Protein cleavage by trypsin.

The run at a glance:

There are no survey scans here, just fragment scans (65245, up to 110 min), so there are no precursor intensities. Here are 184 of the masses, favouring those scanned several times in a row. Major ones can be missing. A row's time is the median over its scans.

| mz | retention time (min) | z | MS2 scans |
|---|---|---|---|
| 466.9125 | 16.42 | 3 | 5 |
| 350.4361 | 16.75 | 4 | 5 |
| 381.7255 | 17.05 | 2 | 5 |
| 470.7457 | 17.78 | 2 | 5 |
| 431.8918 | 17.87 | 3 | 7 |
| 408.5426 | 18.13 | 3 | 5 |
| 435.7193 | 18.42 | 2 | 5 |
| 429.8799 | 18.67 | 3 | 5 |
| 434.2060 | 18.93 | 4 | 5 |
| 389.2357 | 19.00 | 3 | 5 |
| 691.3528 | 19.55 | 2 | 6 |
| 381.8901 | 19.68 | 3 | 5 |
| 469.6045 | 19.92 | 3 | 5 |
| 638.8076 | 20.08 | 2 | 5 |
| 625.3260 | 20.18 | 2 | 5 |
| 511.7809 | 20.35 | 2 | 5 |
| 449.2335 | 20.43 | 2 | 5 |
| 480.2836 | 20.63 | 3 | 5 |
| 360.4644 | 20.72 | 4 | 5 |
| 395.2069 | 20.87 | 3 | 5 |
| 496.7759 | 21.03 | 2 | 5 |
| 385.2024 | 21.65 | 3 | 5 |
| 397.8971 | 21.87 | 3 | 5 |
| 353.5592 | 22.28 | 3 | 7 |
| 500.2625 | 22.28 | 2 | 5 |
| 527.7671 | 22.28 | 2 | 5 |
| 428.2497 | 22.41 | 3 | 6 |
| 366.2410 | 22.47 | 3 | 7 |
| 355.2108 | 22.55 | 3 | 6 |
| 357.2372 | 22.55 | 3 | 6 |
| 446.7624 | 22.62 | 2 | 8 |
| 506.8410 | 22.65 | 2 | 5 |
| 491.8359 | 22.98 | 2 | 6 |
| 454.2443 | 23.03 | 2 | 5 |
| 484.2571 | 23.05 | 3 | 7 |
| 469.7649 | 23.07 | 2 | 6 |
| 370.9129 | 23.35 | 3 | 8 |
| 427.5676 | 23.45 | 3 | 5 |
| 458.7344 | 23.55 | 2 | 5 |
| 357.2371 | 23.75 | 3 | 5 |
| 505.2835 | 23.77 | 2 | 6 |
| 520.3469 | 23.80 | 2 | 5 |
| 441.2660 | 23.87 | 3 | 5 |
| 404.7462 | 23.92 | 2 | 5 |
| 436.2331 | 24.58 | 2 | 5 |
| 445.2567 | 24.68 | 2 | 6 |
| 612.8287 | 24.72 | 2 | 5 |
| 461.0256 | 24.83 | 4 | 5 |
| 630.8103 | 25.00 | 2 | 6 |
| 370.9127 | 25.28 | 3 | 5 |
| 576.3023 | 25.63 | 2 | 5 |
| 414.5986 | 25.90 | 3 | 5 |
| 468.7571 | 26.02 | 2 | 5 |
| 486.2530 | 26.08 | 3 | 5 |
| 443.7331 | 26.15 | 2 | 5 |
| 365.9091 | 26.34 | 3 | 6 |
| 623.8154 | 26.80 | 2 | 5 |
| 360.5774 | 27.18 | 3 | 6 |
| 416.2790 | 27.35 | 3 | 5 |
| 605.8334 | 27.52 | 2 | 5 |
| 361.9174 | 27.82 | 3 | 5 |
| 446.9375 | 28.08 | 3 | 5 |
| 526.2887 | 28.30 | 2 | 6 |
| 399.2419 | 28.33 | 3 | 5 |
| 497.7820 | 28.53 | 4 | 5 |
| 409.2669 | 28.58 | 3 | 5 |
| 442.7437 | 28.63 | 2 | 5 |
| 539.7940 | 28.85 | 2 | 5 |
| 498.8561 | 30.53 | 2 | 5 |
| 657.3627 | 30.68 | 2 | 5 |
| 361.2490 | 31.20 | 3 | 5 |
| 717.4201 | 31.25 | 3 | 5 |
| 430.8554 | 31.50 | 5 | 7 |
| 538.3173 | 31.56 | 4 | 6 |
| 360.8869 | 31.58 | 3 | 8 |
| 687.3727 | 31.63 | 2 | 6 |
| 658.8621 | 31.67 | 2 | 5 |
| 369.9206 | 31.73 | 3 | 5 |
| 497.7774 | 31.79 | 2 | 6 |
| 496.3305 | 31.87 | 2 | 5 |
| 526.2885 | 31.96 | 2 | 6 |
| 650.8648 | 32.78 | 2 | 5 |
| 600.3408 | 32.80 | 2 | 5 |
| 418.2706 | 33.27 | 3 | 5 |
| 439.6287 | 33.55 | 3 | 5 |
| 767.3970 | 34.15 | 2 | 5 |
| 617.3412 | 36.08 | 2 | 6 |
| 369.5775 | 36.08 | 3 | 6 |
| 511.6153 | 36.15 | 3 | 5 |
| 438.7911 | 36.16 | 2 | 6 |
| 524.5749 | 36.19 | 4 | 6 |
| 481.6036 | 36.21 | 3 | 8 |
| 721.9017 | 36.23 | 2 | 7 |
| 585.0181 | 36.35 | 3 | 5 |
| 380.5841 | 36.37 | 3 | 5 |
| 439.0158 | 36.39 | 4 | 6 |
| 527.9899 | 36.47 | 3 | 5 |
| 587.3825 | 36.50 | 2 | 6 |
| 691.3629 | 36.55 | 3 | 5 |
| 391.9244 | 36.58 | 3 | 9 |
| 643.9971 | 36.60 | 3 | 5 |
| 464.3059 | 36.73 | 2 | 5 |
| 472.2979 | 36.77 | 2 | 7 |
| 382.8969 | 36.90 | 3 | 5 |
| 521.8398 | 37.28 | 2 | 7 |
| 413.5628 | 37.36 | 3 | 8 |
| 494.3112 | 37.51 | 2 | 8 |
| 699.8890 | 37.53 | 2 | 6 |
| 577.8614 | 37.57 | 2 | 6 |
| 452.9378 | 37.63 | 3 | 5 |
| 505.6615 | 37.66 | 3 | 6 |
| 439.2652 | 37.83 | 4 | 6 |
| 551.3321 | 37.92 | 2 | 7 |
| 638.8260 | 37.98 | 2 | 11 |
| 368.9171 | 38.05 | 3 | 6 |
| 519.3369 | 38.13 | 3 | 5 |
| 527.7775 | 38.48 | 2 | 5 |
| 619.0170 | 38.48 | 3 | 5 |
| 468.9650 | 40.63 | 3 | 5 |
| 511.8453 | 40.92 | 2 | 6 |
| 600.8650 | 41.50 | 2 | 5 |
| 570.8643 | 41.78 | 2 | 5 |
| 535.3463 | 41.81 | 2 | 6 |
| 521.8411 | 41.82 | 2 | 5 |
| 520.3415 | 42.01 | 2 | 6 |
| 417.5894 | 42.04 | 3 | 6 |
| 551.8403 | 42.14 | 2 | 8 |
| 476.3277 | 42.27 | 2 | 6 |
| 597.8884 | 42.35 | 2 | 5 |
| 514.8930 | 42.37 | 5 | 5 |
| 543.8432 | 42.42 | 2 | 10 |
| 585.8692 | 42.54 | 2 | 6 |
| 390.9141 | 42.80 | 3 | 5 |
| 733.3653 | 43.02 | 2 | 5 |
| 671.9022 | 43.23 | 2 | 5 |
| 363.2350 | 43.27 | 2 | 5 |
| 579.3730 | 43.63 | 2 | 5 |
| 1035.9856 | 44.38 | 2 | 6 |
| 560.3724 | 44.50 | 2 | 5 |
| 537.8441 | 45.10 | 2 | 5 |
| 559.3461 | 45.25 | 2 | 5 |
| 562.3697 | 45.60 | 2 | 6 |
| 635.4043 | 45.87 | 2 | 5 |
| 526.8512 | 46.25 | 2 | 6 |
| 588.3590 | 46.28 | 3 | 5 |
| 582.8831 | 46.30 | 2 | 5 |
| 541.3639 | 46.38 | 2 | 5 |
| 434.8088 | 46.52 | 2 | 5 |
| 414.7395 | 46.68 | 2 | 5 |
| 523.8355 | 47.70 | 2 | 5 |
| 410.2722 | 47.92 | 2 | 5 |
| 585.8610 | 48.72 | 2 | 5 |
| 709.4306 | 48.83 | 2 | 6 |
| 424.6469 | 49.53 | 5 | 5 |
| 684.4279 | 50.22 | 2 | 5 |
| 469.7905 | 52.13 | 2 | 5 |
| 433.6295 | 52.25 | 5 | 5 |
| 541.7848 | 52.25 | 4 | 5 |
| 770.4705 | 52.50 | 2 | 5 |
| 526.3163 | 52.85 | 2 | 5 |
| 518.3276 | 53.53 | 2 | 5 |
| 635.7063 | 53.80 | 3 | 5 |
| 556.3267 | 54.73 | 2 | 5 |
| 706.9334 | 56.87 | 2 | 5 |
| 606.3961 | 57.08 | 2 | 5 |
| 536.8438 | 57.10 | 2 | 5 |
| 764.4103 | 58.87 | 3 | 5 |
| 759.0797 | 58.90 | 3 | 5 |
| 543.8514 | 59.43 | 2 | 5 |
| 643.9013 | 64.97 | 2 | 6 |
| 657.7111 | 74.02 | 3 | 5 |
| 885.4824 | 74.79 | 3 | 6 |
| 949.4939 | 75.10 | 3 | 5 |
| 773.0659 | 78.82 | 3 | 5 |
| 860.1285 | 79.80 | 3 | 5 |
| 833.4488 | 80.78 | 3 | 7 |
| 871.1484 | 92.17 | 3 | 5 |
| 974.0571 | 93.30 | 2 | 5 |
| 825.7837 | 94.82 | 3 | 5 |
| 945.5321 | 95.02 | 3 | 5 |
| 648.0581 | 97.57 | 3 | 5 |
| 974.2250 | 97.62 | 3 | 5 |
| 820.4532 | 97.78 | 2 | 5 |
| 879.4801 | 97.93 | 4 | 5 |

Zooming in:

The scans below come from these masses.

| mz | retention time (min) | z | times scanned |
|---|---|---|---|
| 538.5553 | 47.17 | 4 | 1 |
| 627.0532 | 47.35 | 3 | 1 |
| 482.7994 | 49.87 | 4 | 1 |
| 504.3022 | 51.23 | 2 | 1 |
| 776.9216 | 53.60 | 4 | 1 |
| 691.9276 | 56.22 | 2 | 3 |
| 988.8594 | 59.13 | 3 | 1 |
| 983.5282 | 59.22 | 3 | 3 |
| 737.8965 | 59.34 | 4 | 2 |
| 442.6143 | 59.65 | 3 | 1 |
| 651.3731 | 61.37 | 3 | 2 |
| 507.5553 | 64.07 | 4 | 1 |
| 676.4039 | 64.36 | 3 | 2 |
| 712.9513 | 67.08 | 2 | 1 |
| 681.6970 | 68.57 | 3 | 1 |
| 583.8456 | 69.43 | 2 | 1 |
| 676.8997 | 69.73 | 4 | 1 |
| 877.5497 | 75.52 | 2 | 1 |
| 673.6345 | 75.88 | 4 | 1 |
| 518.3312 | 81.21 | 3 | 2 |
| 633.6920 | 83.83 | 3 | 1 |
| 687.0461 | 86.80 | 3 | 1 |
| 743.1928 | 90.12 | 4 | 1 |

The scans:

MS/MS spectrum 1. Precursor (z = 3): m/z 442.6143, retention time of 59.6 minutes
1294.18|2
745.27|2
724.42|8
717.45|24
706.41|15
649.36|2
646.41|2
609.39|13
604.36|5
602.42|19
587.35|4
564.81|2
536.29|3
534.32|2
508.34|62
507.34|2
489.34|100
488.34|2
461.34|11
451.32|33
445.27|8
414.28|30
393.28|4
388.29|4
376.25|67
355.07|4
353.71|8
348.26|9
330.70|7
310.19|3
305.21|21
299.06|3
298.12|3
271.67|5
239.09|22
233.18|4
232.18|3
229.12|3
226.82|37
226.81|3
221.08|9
What each peak is:
451.32	y1
508.34	y2
609.39	y3
724.42	y4
376.25	b1
489.34	b2
602.42	b3
717.45	b4
706.41	y4-H2O
353.71	y4-H2O^2+
348.26	a1
461.34	a2
229.12	LD internal
305.21	whole tag
Call: (+304.21)-ALLDTGK(+304.21) - 0.99

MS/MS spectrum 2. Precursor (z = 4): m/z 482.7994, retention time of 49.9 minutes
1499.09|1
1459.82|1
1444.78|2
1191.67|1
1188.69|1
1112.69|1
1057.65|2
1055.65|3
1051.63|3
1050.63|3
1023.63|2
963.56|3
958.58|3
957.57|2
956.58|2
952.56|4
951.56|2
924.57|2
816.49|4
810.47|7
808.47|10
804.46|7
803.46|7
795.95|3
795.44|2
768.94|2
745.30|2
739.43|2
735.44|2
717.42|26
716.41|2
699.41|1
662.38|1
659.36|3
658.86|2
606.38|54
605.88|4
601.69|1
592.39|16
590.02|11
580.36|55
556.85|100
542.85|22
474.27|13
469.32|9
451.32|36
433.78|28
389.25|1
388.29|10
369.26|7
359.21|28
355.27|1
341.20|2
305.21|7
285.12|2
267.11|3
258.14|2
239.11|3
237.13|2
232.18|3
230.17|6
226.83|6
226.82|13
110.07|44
What each peak is:
451.32	y1
580.36	y2
717.42	y3
359.21	y3^2+
816.49	y4
963.56	y5
1191.67	y7
369.26	b1^2+
433.78	b2^2+
1112.69	b4
556.85	b4^2+
606.38	b5^2+
739.43	b7^2+
699.41	y3-H2O
237.13	VH internal
239.11	HE-CO internal
267.11	HE internal
110.07	H immonium
305.21	whole tag
Call: (+304.21)-K(+304.21)EVFVHEK(+304.21) - 0.99

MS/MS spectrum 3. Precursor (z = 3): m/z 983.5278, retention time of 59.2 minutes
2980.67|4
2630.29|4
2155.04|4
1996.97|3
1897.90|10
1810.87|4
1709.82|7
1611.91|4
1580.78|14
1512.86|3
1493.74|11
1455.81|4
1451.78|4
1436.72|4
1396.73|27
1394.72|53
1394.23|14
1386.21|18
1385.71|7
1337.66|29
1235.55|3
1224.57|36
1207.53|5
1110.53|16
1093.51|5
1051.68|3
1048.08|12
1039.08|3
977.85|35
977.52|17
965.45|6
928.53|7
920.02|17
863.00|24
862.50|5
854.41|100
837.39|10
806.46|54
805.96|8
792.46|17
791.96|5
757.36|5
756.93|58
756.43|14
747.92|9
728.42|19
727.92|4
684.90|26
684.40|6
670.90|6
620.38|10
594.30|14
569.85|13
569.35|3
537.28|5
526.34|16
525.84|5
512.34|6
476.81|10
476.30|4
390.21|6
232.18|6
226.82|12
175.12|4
What each peak is:
175.12	y1
390.21	y3
537.28	y4
594.30	y5
757.36	y6
854.41	y7
1110.53	y9
1224.57	y10
1337.66	y11
1436.72	y12
1493.74	y13
1580.78	y14
1709.82	y15
1810.87	y16
1897.90	y17
1996.97	y18
2155.04	y20
476.81	b4^2+
1051.68	b5
526.34	b5^2+
569.85	b6^2+
620.38	b7^2+
684.90	b8^2+
728.42	b9^2+
1512.86	b10
756.93	b10^2+
1611.91	b11
806.46	b11^2+
863.00	b12^2+
920.02	b13^2+
1048.08	b15^2+
837.39	y7-NH3
965.45	y8-NH3
1093.51	y9-NH3
747.92	b10-H2O^2+
1039.08	b15-H2O^2+
977.52	p-H2O^3+
977.85	p-NH3^3+
Call: (+304.21)-GK(+304.21)GTVSTESGVLNQQPYGFNTR - 0.99

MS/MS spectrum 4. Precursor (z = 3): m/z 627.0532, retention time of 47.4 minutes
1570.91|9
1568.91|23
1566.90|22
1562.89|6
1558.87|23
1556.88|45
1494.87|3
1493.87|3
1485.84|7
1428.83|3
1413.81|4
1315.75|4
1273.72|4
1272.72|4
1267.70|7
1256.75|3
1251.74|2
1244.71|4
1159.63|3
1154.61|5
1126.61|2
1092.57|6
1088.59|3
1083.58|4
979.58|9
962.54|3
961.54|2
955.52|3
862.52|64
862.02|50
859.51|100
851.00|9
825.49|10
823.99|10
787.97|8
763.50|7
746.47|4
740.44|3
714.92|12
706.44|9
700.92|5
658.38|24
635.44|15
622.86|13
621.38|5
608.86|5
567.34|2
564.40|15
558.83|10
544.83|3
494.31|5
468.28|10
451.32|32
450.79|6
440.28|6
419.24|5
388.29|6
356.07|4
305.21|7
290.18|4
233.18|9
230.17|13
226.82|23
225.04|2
What each peak is:
451.32	y1
564.40	y2
635.44	y3
763.50	y4
979.58	y6
706.44	y7^2+
468.28	b1
450.79	b2^2+
494.31	b3^2+
558.83	b4^2+
1244.71	b5
622.86	b5^2+
1315.75	b6
658.38	b6^2+
1428.83	b7
714.92	b7^2+
746.47	y4-NH3
962.54	y6-NH3
440.28	a1
621.38	p-NH3^3+
305.21	whole tag
Call: (+304.21)-YK(+304.21)SEQAIK(+304.21) - 0.99

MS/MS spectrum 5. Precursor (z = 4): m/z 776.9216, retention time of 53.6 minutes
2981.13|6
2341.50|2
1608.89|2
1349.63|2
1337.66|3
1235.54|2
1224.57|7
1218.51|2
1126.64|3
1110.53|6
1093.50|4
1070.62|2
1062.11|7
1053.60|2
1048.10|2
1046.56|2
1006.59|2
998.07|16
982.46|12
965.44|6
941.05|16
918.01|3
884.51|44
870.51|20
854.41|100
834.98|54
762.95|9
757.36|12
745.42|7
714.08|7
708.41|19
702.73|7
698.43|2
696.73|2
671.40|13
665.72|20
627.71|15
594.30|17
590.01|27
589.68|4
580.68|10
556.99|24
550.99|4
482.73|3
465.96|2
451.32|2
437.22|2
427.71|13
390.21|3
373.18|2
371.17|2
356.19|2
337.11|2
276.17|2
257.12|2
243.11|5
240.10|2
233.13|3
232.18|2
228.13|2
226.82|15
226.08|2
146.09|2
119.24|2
Against scan 3, this peptide measures about 156.10 Da heavier. The peaks in common include scan 3's y3, y5, y6, y7, y9, y10 and y11. Moved by the same mass, divided by the ion's charge: that scan's b7^2+ to 698.43 (b8^2+ here), b8^2+ to 762.95 (b9^2+ here), b10^2+ to 834.98 (b11^2+ here), b11^2+ to 884.51 (b12^2+ here), b12^2+ to 941.05 (b13^2+ here).
What each peak is:
276.17	y2
390.21	y3
594.30	y5
757.36	y6
854.41	y7
427.71	y7^2+
1110.53	y9
1224.57	y10
1337.66	y11
698.43	b8^2+
465.96	b8^3+
762.95	b9^2+
834.98	b11^2+
556.99	b11^3+
884.51	b12^2+
590.01	b12^3+
941.05	b13^2+
627.71	b13^3+
998.07	b14^2+
665.72	b14^3+
1062.11	b15^2+
708.41	b15^3+
373.18	y3-NH3
965.44	y8-NH3
482.73	y8-H2O^2+
1093.50	y9-NH3
1053.60	b15-NH3^2+
228.13	LN internal
243.11	NQ internal
257.12	QQ internal
356.19	LNQ internal
371.17	NQQ internal
Call: (+304.21)-RGK(+304.21)GTVSTESGVLNQQPYGFNTR - 0.99

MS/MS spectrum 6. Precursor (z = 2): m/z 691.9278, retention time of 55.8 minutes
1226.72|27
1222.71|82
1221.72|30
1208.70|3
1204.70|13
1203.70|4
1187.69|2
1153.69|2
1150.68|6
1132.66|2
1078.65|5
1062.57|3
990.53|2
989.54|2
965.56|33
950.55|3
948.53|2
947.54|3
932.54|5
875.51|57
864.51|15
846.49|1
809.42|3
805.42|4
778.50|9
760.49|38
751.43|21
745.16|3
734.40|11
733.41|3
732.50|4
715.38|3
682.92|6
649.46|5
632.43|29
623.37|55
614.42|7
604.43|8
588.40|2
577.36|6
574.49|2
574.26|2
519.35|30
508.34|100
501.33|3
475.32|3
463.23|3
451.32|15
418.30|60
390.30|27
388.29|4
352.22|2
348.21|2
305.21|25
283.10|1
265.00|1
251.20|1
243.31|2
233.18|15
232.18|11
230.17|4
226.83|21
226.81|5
What each peak is:
451.32	y1
508.34	y2
623.37	y3
751.43	y4
864.51	y5
965.56	y6
418.30	b1
519.35	b2
632.43	b3
760.49	b4
875.51	b5
932.54	b6
733.41	y4-H2O
734.40	y4-NH3
947.54	y6-H2O
948.53	y6-NH3
501.33	b2-H2O
614.42	b3-H2O
390.30	a1
604.43	a3
732.50	a4
682.92	p-H2O^2+
305.21	whole tag
Call: (+304.21)-ITLQN(+0.98)GK(+304.21) - 0.99

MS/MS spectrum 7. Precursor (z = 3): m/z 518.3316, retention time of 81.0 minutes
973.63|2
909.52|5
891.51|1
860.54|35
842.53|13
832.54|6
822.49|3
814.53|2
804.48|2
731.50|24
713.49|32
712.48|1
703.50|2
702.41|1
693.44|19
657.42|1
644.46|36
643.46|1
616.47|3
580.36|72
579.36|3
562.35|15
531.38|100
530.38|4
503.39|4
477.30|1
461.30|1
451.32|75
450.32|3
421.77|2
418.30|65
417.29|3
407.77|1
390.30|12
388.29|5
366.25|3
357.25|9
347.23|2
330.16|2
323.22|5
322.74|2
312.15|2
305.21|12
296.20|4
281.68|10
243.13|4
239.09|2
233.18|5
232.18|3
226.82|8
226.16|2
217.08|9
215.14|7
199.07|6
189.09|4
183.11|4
What each peak is:
451.32	y1
226.16	y1^2+
580.36	y2
693.44	y3
347.23	y3^2+
822.49	y4
909.52	y5
418.30	b1
531.38	b2
644.46	b3
731.50	b4
860.54	b5
973.63	b6
562.35	y2-H2O
281.68	y2-H2O^2+
804.48	y4-H2O
891.51	y5-H2O
713.49	b4-H2O
842.53	b5-H2O
390.30	a1
503.39	a2
616.47	a3
703.50	a4
832.54	a5
189.09	SE-CO internal
199.07	SE-H2O internal
215.14	EL-CO internal
217.08	SE internal
243.13	EL internal
312.15	ISE-H2O internal
330.16	ISE internal
305.21	whole tag
Call: (+304.21)-IIISELEK(+304.21) - 0.99

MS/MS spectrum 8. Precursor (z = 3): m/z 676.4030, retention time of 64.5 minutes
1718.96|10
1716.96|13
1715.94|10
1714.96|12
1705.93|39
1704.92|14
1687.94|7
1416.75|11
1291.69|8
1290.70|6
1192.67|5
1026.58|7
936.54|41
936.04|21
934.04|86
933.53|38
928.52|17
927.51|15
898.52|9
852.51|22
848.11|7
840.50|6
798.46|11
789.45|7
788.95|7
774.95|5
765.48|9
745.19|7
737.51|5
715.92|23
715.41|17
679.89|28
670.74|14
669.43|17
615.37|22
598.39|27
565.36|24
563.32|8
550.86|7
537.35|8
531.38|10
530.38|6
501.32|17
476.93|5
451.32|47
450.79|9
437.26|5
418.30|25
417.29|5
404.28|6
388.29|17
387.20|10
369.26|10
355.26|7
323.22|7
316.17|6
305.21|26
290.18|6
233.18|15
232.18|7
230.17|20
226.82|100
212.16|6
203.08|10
What each peak is:
451.32	y1
598.39	y2
669.43	y3
798.46	y4
927.51	y5
1026.58	y6
1290.70	y8
737.51	b1
369.26	b1^2+
450.79	b2^2+
501.32	b3^2+
550.86	b4^2+
615.37	b5^2+
679.89	b6^2+
715.41	b7^2+
788.95	b8^2+
670.74	p-NH3^3+
305.21	whole tag
715.92	b7^2+ M+1
789.45	b8^2+ M+1
928.52	y5 M+1
1291.69	y8 M+1
Call: (+304.21)-K(+304.21)YTVEEAFK(+304.21) - 0.99

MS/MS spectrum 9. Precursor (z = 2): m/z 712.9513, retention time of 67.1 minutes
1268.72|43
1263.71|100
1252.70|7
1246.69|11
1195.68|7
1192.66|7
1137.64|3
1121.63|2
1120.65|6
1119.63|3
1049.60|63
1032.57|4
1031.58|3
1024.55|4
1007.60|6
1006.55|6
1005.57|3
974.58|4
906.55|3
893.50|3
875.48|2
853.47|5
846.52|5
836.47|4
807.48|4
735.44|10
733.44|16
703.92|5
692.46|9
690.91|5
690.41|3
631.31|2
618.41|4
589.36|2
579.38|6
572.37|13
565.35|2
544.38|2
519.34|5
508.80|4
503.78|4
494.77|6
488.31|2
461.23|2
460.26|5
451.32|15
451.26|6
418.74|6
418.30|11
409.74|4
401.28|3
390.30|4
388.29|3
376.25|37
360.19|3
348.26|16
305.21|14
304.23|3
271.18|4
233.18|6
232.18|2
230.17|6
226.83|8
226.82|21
What each peak is:
451.32	y1
579.38	y2
692.46	y3
807.48	y4
906.55	y5
1007.60	y6
418.30	b1
519.34	b2
618.41	b3
733.44	b4
846.52	b5
974.58	b6
390.30	a1
305.21	whole tag
Call: (+304.21)-LTVDLQK(+304.21) - 0.99
Looks chimeric with: (+304.21)-APVYTTSLLR, 2+, precursor 712.92. Ions: y3 401.28, y4 488.31, b3 572.37, y5 589.36, y6 690.41, b4 735.44, y7 853.47, b7 1024.55, y9 1049.60, b8 1137.64

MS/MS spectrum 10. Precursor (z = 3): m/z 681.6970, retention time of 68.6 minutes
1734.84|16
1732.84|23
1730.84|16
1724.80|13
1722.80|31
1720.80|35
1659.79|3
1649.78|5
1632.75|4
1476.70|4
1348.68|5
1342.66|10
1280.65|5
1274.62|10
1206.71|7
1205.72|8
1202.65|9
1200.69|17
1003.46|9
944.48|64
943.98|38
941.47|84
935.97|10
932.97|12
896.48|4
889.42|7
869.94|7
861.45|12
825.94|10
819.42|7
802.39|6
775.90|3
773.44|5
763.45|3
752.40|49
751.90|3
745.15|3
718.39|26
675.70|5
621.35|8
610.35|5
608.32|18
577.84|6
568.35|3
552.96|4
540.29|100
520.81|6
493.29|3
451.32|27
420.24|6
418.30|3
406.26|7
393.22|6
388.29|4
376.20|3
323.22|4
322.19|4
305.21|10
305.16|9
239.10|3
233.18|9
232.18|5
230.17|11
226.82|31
What each peak is:
322.19	y2
393.22	y3
540.29	y4
802.39	y6
889.42	y7
1003.46	y8
718.39	y9^2+
775.90	y10^2+
819.42	y11^2+
406.26	b1
493.29	b2
608.32	b3
520.81	b4^2+
577.84	b5^2+
621.35	b6^2+
752.40	b8^2+
825.94	b9^2+
861.45	b10^2+
305.16	y2-NH3
376.20	y3-NH3
675.70	p-H2O^3+
305.21	whole tag
Call: (+304.21)-TSDK(+304.21)NSFDFAFR - 0.99

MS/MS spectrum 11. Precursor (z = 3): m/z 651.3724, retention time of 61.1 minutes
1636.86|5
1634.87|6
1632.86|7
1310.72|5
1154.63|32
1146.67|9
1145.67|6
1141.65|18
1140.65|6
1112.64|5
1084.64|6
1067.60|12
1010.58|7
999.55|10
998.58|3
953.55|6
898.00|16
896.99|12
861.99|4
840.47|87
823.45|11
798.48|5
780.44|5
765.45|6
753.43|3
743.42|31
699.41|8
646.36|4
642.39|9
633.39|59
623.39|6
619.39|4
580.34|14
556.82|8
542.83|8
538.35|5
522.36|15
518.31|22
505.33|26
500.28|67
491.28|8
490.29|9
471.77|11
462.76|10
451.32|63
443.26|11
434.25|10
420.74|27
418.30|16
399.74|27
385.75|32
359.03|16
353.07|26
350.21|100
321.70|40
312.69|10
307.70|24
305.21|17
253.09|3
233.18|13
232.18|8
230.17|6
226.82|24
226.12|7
What each peak is:
518.31	y4
646.36	y5
743.42	y6
840.47	y7
420.74	y7^2+
953.55	y8
1010.58	y9
1067.60	y10
1154.63	y11
1310.72	y13
418.30	b1
505.33	b2
642.39	b3
321.70	b3^2+
699.41	b4
350.21	b4^2+
798.48	b5
399.74	b5^2+
443.26	b6^2+
471.77	b7^2+
999.55	b8
500.28	b8^2+
1112.64	b9
556.82	b9^2+
823.45	y7-NH3
312.69	b3-H2O^2+
434.25	b6-H2O^2+
462.76	b7-H2O^2+
491.28	b8-H2O^2+
1084.64	a9
226.12	PQ internal
305.21	whole tag
Call: (+304.21)-ISHGVSGGLPPQPVFR - 0.99

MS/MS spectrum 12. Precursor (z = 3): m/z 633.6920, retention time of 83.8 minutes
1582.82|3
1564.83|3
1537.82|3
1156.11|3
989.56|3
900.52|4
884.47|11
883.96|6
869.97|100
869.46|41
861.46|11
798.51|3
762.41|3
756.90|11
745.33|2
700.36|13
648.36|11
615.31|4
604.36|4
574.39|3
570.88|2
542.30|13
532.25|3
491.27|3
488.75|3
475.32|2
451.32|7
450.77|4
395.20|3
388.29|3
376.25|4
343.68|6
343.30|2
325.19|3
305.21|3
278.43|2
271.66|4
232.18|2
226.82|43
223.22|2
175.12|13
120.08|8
What each peak is: -
Call: no confident match

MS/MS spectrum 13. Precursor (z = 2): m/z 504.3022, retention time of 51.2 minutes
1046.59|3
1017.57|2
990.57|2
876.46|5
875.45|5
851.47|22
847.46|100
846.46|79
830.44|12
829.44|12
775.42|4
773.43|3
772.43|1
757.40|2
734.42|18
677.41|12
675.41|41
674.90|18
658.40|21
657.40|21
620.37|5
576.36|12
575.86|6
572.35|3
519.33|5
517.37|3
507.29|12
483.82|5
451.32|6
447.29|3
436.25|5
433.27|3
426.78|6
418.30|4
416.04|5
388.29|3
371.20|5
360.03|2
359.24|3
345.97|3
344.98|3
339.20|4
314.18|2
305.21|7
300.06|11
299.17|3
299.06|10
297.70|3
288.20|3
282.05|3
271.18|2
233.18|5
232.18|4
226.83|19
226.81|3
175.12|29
What each peak is:
175.12	y1
572.35	y6
436.25	b1
507.29	b2
620.37	b3
734.42	b5
314.18	y3-NH3
371.20	y4-NH3
305.21	whole tag
Call: (+304.21)-MALGGVR - 0.98

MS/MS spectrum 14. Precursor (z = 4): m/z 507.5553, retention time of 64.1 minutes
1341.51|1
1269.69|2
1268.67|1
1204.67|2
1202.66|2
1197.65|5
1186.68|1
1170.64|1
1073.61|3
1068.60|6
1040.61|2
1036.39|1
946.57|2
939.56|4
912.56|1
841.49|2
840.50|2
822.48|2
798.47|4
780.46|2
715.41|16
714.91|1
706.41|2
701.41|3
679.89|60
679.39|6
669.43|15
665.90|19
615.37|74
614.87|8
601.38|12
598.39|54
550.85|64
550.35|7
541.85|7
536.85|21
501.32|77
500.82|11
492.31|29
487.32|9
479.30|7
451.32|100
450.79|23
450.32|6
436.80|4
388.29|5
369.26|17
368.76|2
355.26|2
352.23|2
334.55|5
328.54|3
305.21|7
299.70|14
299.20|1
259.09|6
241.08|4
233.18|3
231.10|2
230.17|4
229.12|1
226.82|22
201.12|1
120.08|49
Same neutral mass as scan 8, at another charge and at about the same time. Recurring here: scan 8's b4^2+, b5^2+, b6^2+, b7^2+, y1, y2, y3 and y4.
What each peak is:
451.32	y1
598.39	y2
299.70	y2^2+
669.43	y3
798.47	y4
369.26	b1^2+
450.79	b2^2+
501.32	b3^2+
550.85	b4^2+
615.37	b5^2+
679.89	b6^2+
715.41	b7^2+
780.46	y4-H2O
492.31	b3-H2O^2+
541.85	b4-H2O^2+
706.41	b7-H2O^2+
201.12	TV internal
229.12	VE internal
231.10	EE-CO internal
241.08	EE-H2O internal
259.09	EE internal
120.08	F immonium
305.21	whole tag
Call: (+304.21)-K(+304.21)YTVEEAFK(+304.21) - 0.99

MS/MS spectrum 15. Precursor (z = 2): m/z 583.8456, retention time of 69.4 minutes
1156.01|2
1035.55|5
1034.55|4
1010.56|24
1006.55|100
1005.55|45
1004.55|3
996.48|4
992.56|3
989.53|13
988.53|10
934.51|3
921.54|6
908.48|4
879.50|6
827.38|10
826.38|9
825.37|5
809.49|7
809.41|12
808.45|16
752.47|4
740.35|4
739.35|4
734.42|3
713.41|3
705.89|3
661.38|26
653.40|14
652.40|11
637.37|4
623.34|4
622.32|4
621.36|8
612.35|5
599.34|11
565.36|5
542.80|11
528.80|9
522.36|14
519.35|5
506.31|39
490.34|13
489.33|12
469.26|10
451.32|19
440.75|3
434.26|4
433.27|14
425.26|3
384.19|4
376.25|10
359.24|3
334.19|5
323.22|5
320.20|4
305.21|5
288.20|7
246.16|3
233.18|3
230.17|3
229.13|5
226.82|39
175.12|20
What each peak is:
175.12	y1
246.16	y2
359.24	y3
506.31	y4
734.42	y6
433.27	b1
661.38	b3
808.45	b4
921.54	b5
229.13	y2-NH3
305.21	whole tag
Call: (+304.21)-QLDFLAR - 0.95

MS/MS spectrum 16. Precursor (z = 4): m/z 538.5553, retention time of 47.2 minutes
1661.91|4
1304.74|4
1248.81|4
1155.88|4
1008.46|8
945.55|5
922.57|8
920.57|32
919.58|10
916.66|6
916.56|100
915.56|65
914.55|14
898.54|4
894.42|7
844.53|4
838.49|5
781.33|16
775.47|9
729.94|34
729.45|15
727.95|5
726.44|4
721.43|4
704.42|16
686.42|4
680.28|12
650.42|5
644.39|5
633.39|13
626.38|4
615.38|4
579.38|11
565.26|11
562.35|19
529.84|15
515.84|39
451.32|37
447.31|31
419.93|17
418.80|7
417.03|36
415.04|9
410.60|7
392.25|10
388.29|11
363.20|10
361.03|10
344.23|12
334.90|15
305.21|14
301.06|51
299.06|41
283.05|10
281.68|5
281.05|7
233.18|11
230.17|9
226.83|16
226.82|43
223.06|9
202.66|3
What each peak is:
363.20	y3
565.26	y5
680.28	y6
781.33	y7
894.42	y8
1008.46	y9
418.80	b2^2+
447.31	b3^2+
515.84	b4^2+
344.23	b4^3+
419.93	b6^3+
727.95	b8-NH3^2+
305.21	whole tag
Call: (+304.21)-K(+304.21)VGHLNLTDSDTSR - 0.99

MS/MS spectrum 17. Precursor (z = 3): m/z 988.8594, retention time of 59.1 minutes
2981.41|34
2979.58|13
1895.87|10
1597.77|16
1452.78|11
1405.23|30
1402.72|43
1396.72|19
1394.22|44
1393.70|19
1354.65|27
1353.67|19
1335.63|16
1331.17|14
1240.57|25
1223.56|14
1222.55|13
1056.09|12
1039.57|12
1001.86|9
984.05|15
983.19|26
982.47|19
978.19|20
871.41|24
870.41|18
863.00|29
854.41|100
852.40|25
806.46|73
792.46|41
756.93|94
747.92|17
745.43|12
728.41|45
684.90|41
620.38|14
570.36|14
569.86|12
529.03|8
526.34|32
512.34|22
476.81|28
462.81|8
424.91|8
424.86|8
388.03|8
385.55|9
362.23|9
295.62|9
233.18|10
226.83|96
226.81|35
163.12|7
What each peak is:
870.41	y7
1240.57	y10
1353.67	y11
362.23	b1
476.81	b4^2+
526.34	b5^2+
569.86	b6^2+
620.38	b7^2+
684.90	b8^2+
728.41	b9^2+
756.93	b10^2+
806.46	b11^2+
863.00	b12^2+
984.05	b14^2+
852.40	y7-H2O
1222.55	y10-H2O
1223.56	y10-NH3
1335.63	y11-H2O
854.41	y15-H2O^2+
1895.87	y17-H2O
747.92	b10-H2O^2+
1039.57	b15-NH3^2+
983.19	p-NH3^3+
570.36	b6^2+ M+1
Call: (+304.21)-GK(+304.21)GTVSTESGVLNQQP(+15.99)YGFNTR - 0.40

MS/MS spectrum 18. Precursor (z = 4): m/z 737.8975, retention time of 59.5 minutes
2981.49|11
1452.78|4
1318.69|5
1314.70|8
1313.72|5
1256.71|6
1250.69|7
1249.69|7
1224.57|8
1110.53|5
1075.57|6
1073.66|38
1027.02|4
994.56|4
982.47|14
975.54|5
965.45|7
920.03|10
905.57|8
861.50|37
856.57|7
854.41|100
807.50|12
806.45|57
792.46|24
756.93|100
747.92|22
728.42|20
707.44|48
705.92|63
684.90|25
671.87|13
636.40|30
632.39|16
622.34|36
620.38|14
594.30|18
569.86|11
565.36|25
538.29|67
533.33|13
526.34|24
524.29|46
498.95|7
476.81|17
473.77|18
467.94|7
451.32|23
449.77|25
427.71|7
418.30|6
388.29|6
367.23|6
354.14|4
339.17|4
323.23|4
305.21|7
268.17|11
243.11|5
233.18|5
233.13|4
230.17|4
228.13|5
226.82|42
The same neutral mass as scan 3, at another charge and at about the same time. The peaks in common include scan 3's b8^2+, b9^2+, b10^2+, b13^2+, y5, y7, y9 and y10.
What each peak is:
594.30	y5
854.41	y7
427.71	y7^2+
982.47	y8
1110.53	y9
1224.57	y10
476.81	b4^2+
526.34	b5^2+
569.86	b6^2+
620.38	b7^2+
684.90	b8^2+
728.42	b9^2+
756.93	b10^2+
920.03	b13^2+
965.45	y8-NH3
747.92	b10-H2O^2+
975.54	b14-NH3^2+
305.21	whole tag
Call: (+304.21)-GK(+304.21)GTVSTESGVLNQQPYGFNTR - 0.99

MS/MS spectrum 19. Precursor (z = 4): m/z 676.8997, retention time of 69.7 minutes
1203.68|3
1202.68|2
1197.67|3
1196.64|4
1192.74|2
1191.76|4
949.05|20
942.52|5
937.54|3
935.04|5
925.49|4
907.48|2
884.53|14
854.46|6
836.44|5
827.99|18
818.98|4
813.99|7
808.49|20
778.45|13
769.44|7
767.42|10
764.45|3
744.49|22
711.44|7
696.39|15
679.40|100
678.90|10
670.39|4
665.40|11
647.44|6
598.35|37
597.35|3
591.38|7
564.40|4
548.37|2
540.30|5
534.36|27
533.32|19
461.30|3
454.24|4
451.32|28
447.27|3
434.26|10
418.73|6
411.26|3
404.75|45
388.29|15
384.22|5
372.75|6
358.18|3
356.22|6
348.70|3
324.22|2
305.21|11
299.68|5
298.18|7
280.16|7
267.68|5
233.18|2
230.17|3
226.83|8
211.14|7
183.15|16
What each peak is:
451.32	y1
598.35	y2
299.68	y2^2+
711.44	y3
356.22	y3^2+
808.49	y4
404.75	y4^2+
937.54	y5
434.26	b1
533.32	b2
696.39	b3
767.42	b4
854.46	b5
925.49	b6
679.40	b7^2+
778.45	b9^2+
827.99	b10^2+
884.53	b11^2+
949.05	b12^2+
534.36	y2-CH4SO
267.68	y2-CH4SO^2+
647.44	y3-CH4SO
324.22	y3-CH4SO^2+
744.49	y4-CH4SO
372.75	y4-CH4SO^2+
836.44	b5-H2O
907.48	b6-H2O
769.44	b9-H2O^2+
818.98	b10-H2O^2+
183.15	PI-CO internal
211.14	PI internal
280.16	PTV-H2O internal
298.18	PTV internal
358.18	PIM(+15.99) internal
411.26	PTVL internal
540.30	PTVLE internal
591.38	SAK(+304.21) internal
305.21	whole tag
Call: (+304.21)-EVYASAK(+304.21)PTVLEPIM(+15.99)K(+304.21) - 0.99

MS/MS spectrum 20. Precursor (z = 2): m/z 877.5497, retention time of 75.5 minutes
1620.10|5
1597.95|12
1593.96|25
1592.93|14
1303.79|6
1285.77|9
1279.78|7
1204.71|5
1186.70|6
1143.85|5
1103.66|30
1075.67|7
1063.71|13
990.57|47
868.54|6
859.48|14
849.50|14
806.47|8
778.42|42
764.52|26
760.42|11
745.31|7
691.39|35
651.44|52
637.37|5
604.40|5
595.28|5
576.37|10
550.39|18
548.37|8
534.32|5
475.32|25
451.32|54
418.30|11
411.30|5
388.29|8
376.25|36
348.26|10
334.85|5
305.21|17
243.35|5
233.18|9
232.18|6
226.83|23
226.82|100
What each peak is:
451.32	y1
550.39	y2
651.44	y3
764.52	y4
1063.71	y7
1279.78	y9
376.25	b1
475.32	b2
576.37	b3
691.39	b4
778.42	b5
990.57	b7
1103.66	b8
1204.71	b9
1303.79	b10
760.42	b5-H2O
859.48	b6-H2O
1186.70	b9-H2O
1285.77	b10-H2O
348.26	a1
548.37	a3
1075.67	a8
868.54	p-H2O^2+
305.21	whole tag
Call: (+304.21)-AVTDSVLITVK(+304.21) - 0.99

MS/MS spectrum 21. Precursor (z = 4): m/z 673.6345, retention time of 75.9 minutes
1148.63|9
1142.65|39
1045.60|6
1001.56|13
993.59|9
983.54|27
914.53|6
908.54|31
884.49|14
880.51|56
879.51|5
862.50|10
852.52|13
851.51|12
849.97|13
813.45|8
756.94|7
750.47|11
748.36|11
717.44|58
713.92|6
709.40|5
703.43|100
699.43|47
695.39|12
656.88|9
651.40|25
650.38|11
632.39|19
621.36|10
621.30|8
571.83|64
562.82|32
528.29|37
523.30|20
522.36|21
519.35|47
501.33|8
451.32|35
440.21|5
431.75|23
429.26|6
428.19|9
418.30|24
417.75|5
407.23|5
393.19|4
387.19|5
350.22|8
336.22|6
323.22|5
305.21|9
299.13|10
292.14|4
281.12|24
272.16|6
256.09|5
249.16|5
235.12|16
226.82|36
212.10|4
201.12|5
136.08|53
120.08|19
What each peak is:
451.32	y1
522.36	y2
651.40	y3
750.47	y4
851.51	y5
908.54	y6
1045.60	y7
523.30	y7^2+
1142.65	y8
571.83	y8^2+
621.36	y9^2+
656.88	y10^2+
756.94	y12^2+
849.97	y14^2+
418.30	b1
519.35	b2
717.44	b4
880.51	b5
993.59	b6
562.82	y8-H2O^2+
501.33	b2-H2O
699.43	b4-H2O
862.50	b5-H2O
852.52	a5
201.12	SI internal
235.12	PH internal
272.16	SIA internal
292.14	PHG internal
387.19	LGES internal
393.19	PHGT internal
621.30	PHGTVE internal
136.08	Y immonium
305.21	whole tag
Call: (+304.21)-LTPTYLGESIAVPHGTVEAK(+304.21) - 0.99

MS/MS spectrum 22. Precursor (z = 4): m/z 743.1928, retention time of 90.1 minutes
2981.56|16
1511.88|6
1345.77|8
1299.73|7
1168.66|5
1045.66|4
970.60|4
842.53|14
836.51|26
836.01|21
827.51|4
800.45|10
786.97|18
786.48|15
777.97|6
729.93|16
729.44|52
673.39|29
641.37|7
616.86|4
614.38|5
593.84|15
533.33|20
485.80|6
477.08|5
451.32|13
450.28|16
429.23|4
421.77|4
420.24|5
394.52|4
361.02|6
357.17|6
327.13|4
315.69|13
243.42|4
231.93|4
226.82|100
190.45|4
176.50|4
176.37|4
What each peak is:
1045.66	y6
1345.77	y9
673.39	y9^2+
729.93	y10^2+
786.48	y11^2+
836.01	y12^2+
420.24	b1
533.33	b2
729.44	b4
842.53	b5
970.60	b7
1299.73	b10
1511.88	b12
777.97	y11-NH3^2+
827.51	y12-NH3^2+
1168.66	b9-H2O
357.17	LGAD internal
429.23	DTIV internal
786.97	y11^2+ M+1
836.51	y12^2+ M+1
Call: (+304.21)-DLPVLGADTIVILNGEVLEK(+304.21)PR - 0.90

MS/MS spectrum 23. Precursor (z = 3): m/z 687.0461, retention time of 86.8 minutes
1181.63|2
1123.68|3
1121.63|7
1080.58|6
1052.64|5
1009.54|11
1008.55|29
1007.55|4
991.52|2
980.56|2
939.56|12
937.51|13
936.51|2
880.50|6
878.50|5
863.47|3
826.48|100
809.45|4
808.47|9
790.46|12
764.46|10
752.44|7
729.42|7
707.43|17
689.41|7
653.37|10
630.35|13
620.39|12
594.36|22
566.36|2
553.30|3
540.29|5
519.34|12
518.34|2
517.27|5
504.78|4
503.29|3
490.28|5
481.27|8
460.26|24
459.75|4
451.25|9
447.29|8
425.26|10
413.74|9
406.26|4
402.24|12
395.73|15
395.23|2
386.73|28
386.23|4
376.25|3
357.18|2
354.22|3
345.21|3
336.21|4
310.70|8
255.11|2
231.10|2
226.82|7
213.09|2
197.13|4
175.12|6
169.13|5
What each peak is:
175.12	y1
425.26	y3
540.29	y4
653.37	y5
752.44	y6
880.50	y7
1009.54	y8
1080.58	y9
1181.63	y10
376.25	b1
447.29	b2
594.36	b3
764.46	b5
878.50	b6
863.47	y7-NH3
991.52	y8-H2O
566.36	a3
357.18	EQV internal
Call: (+304.21)-AAFLGNTAEQVIDHLR - 0.99

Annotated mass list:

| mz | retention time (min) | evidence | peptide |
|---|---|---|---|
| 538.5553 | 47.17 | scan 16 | (+304.21)-K(+304.21)VGHLNLTDSDTSR |
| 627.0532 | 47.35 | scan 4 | (+304.21)-YK(+304.21)SEQAIK(+304.21) |
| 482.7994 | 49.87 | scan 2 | (+304.21)-K(+304.21)EVFVHEK(+304.21) |
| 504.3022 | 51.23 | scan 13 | (+304.21)-MALGGVR |
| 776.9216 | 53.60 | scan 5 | (+304.21)-RGK(+304.21)GTVSTESGVLNQQPYGFNTR |
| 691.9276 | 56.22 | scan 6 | (+304.21)-ITLQN(+0.98)GK(+304.21) |
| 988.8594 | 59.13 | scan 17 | (+304.21)-GK(+304.21)GTVSTESGVLNQQP(+15.99)YGFNTR (only a guess) |
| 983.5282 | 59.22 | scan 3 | (+304.21)-GK(+304.21)GTVSTESGVLNQQPYGFNTR |
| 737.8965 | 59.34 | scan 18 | (+304.21)-GK(+304.21)GTVSTESGVLNQQPYGFNTR |
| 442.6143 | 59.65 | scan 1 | (+304.21)-ALLDTGK(+304.21) |
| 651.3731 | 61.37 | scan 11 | (+304.21)-ISHGVSGGLPPQPVFR |
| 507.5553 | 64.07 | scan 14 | (+304.21)-K(+304.21)YTVEEAFK(+304.21) |
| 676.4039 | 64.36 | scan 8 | (+304.21)-K(+304.21)YTVEEAFK(+304.21) |
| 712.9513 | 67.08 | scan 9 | (+304.21)-LTVDLQK(+304.21) |
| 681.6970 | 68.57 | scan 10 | (+304.21)-TSDK(+304.21)NSFDFAFR |
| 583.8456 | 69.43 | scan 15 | (+304.21)-QLDFLAR |
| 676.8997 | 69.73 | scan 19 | (+304.21)-EVYASAK(+304.21)PTVLEPIM(+15.99)K(+304.21) |
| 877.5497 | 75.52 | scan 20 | (+304.21)-AVTDSVLITVK(+304.21) |
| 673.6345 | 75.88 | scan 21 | (+304.21)-LTPTYLGESIAVPHGTVEAK(+304.21) |
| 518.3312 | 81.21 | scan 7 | (+304.21)-IIISELEK(+304.21) |
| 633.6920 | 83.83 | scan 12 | unlabelled |
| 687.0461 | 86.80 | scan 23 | (+304.21)-AAFLGNTAEQVIDHLR |
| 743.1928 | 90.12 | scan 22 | (+304.21)-DLPVLGADTIVILNGEVLEK(+304.21)PR |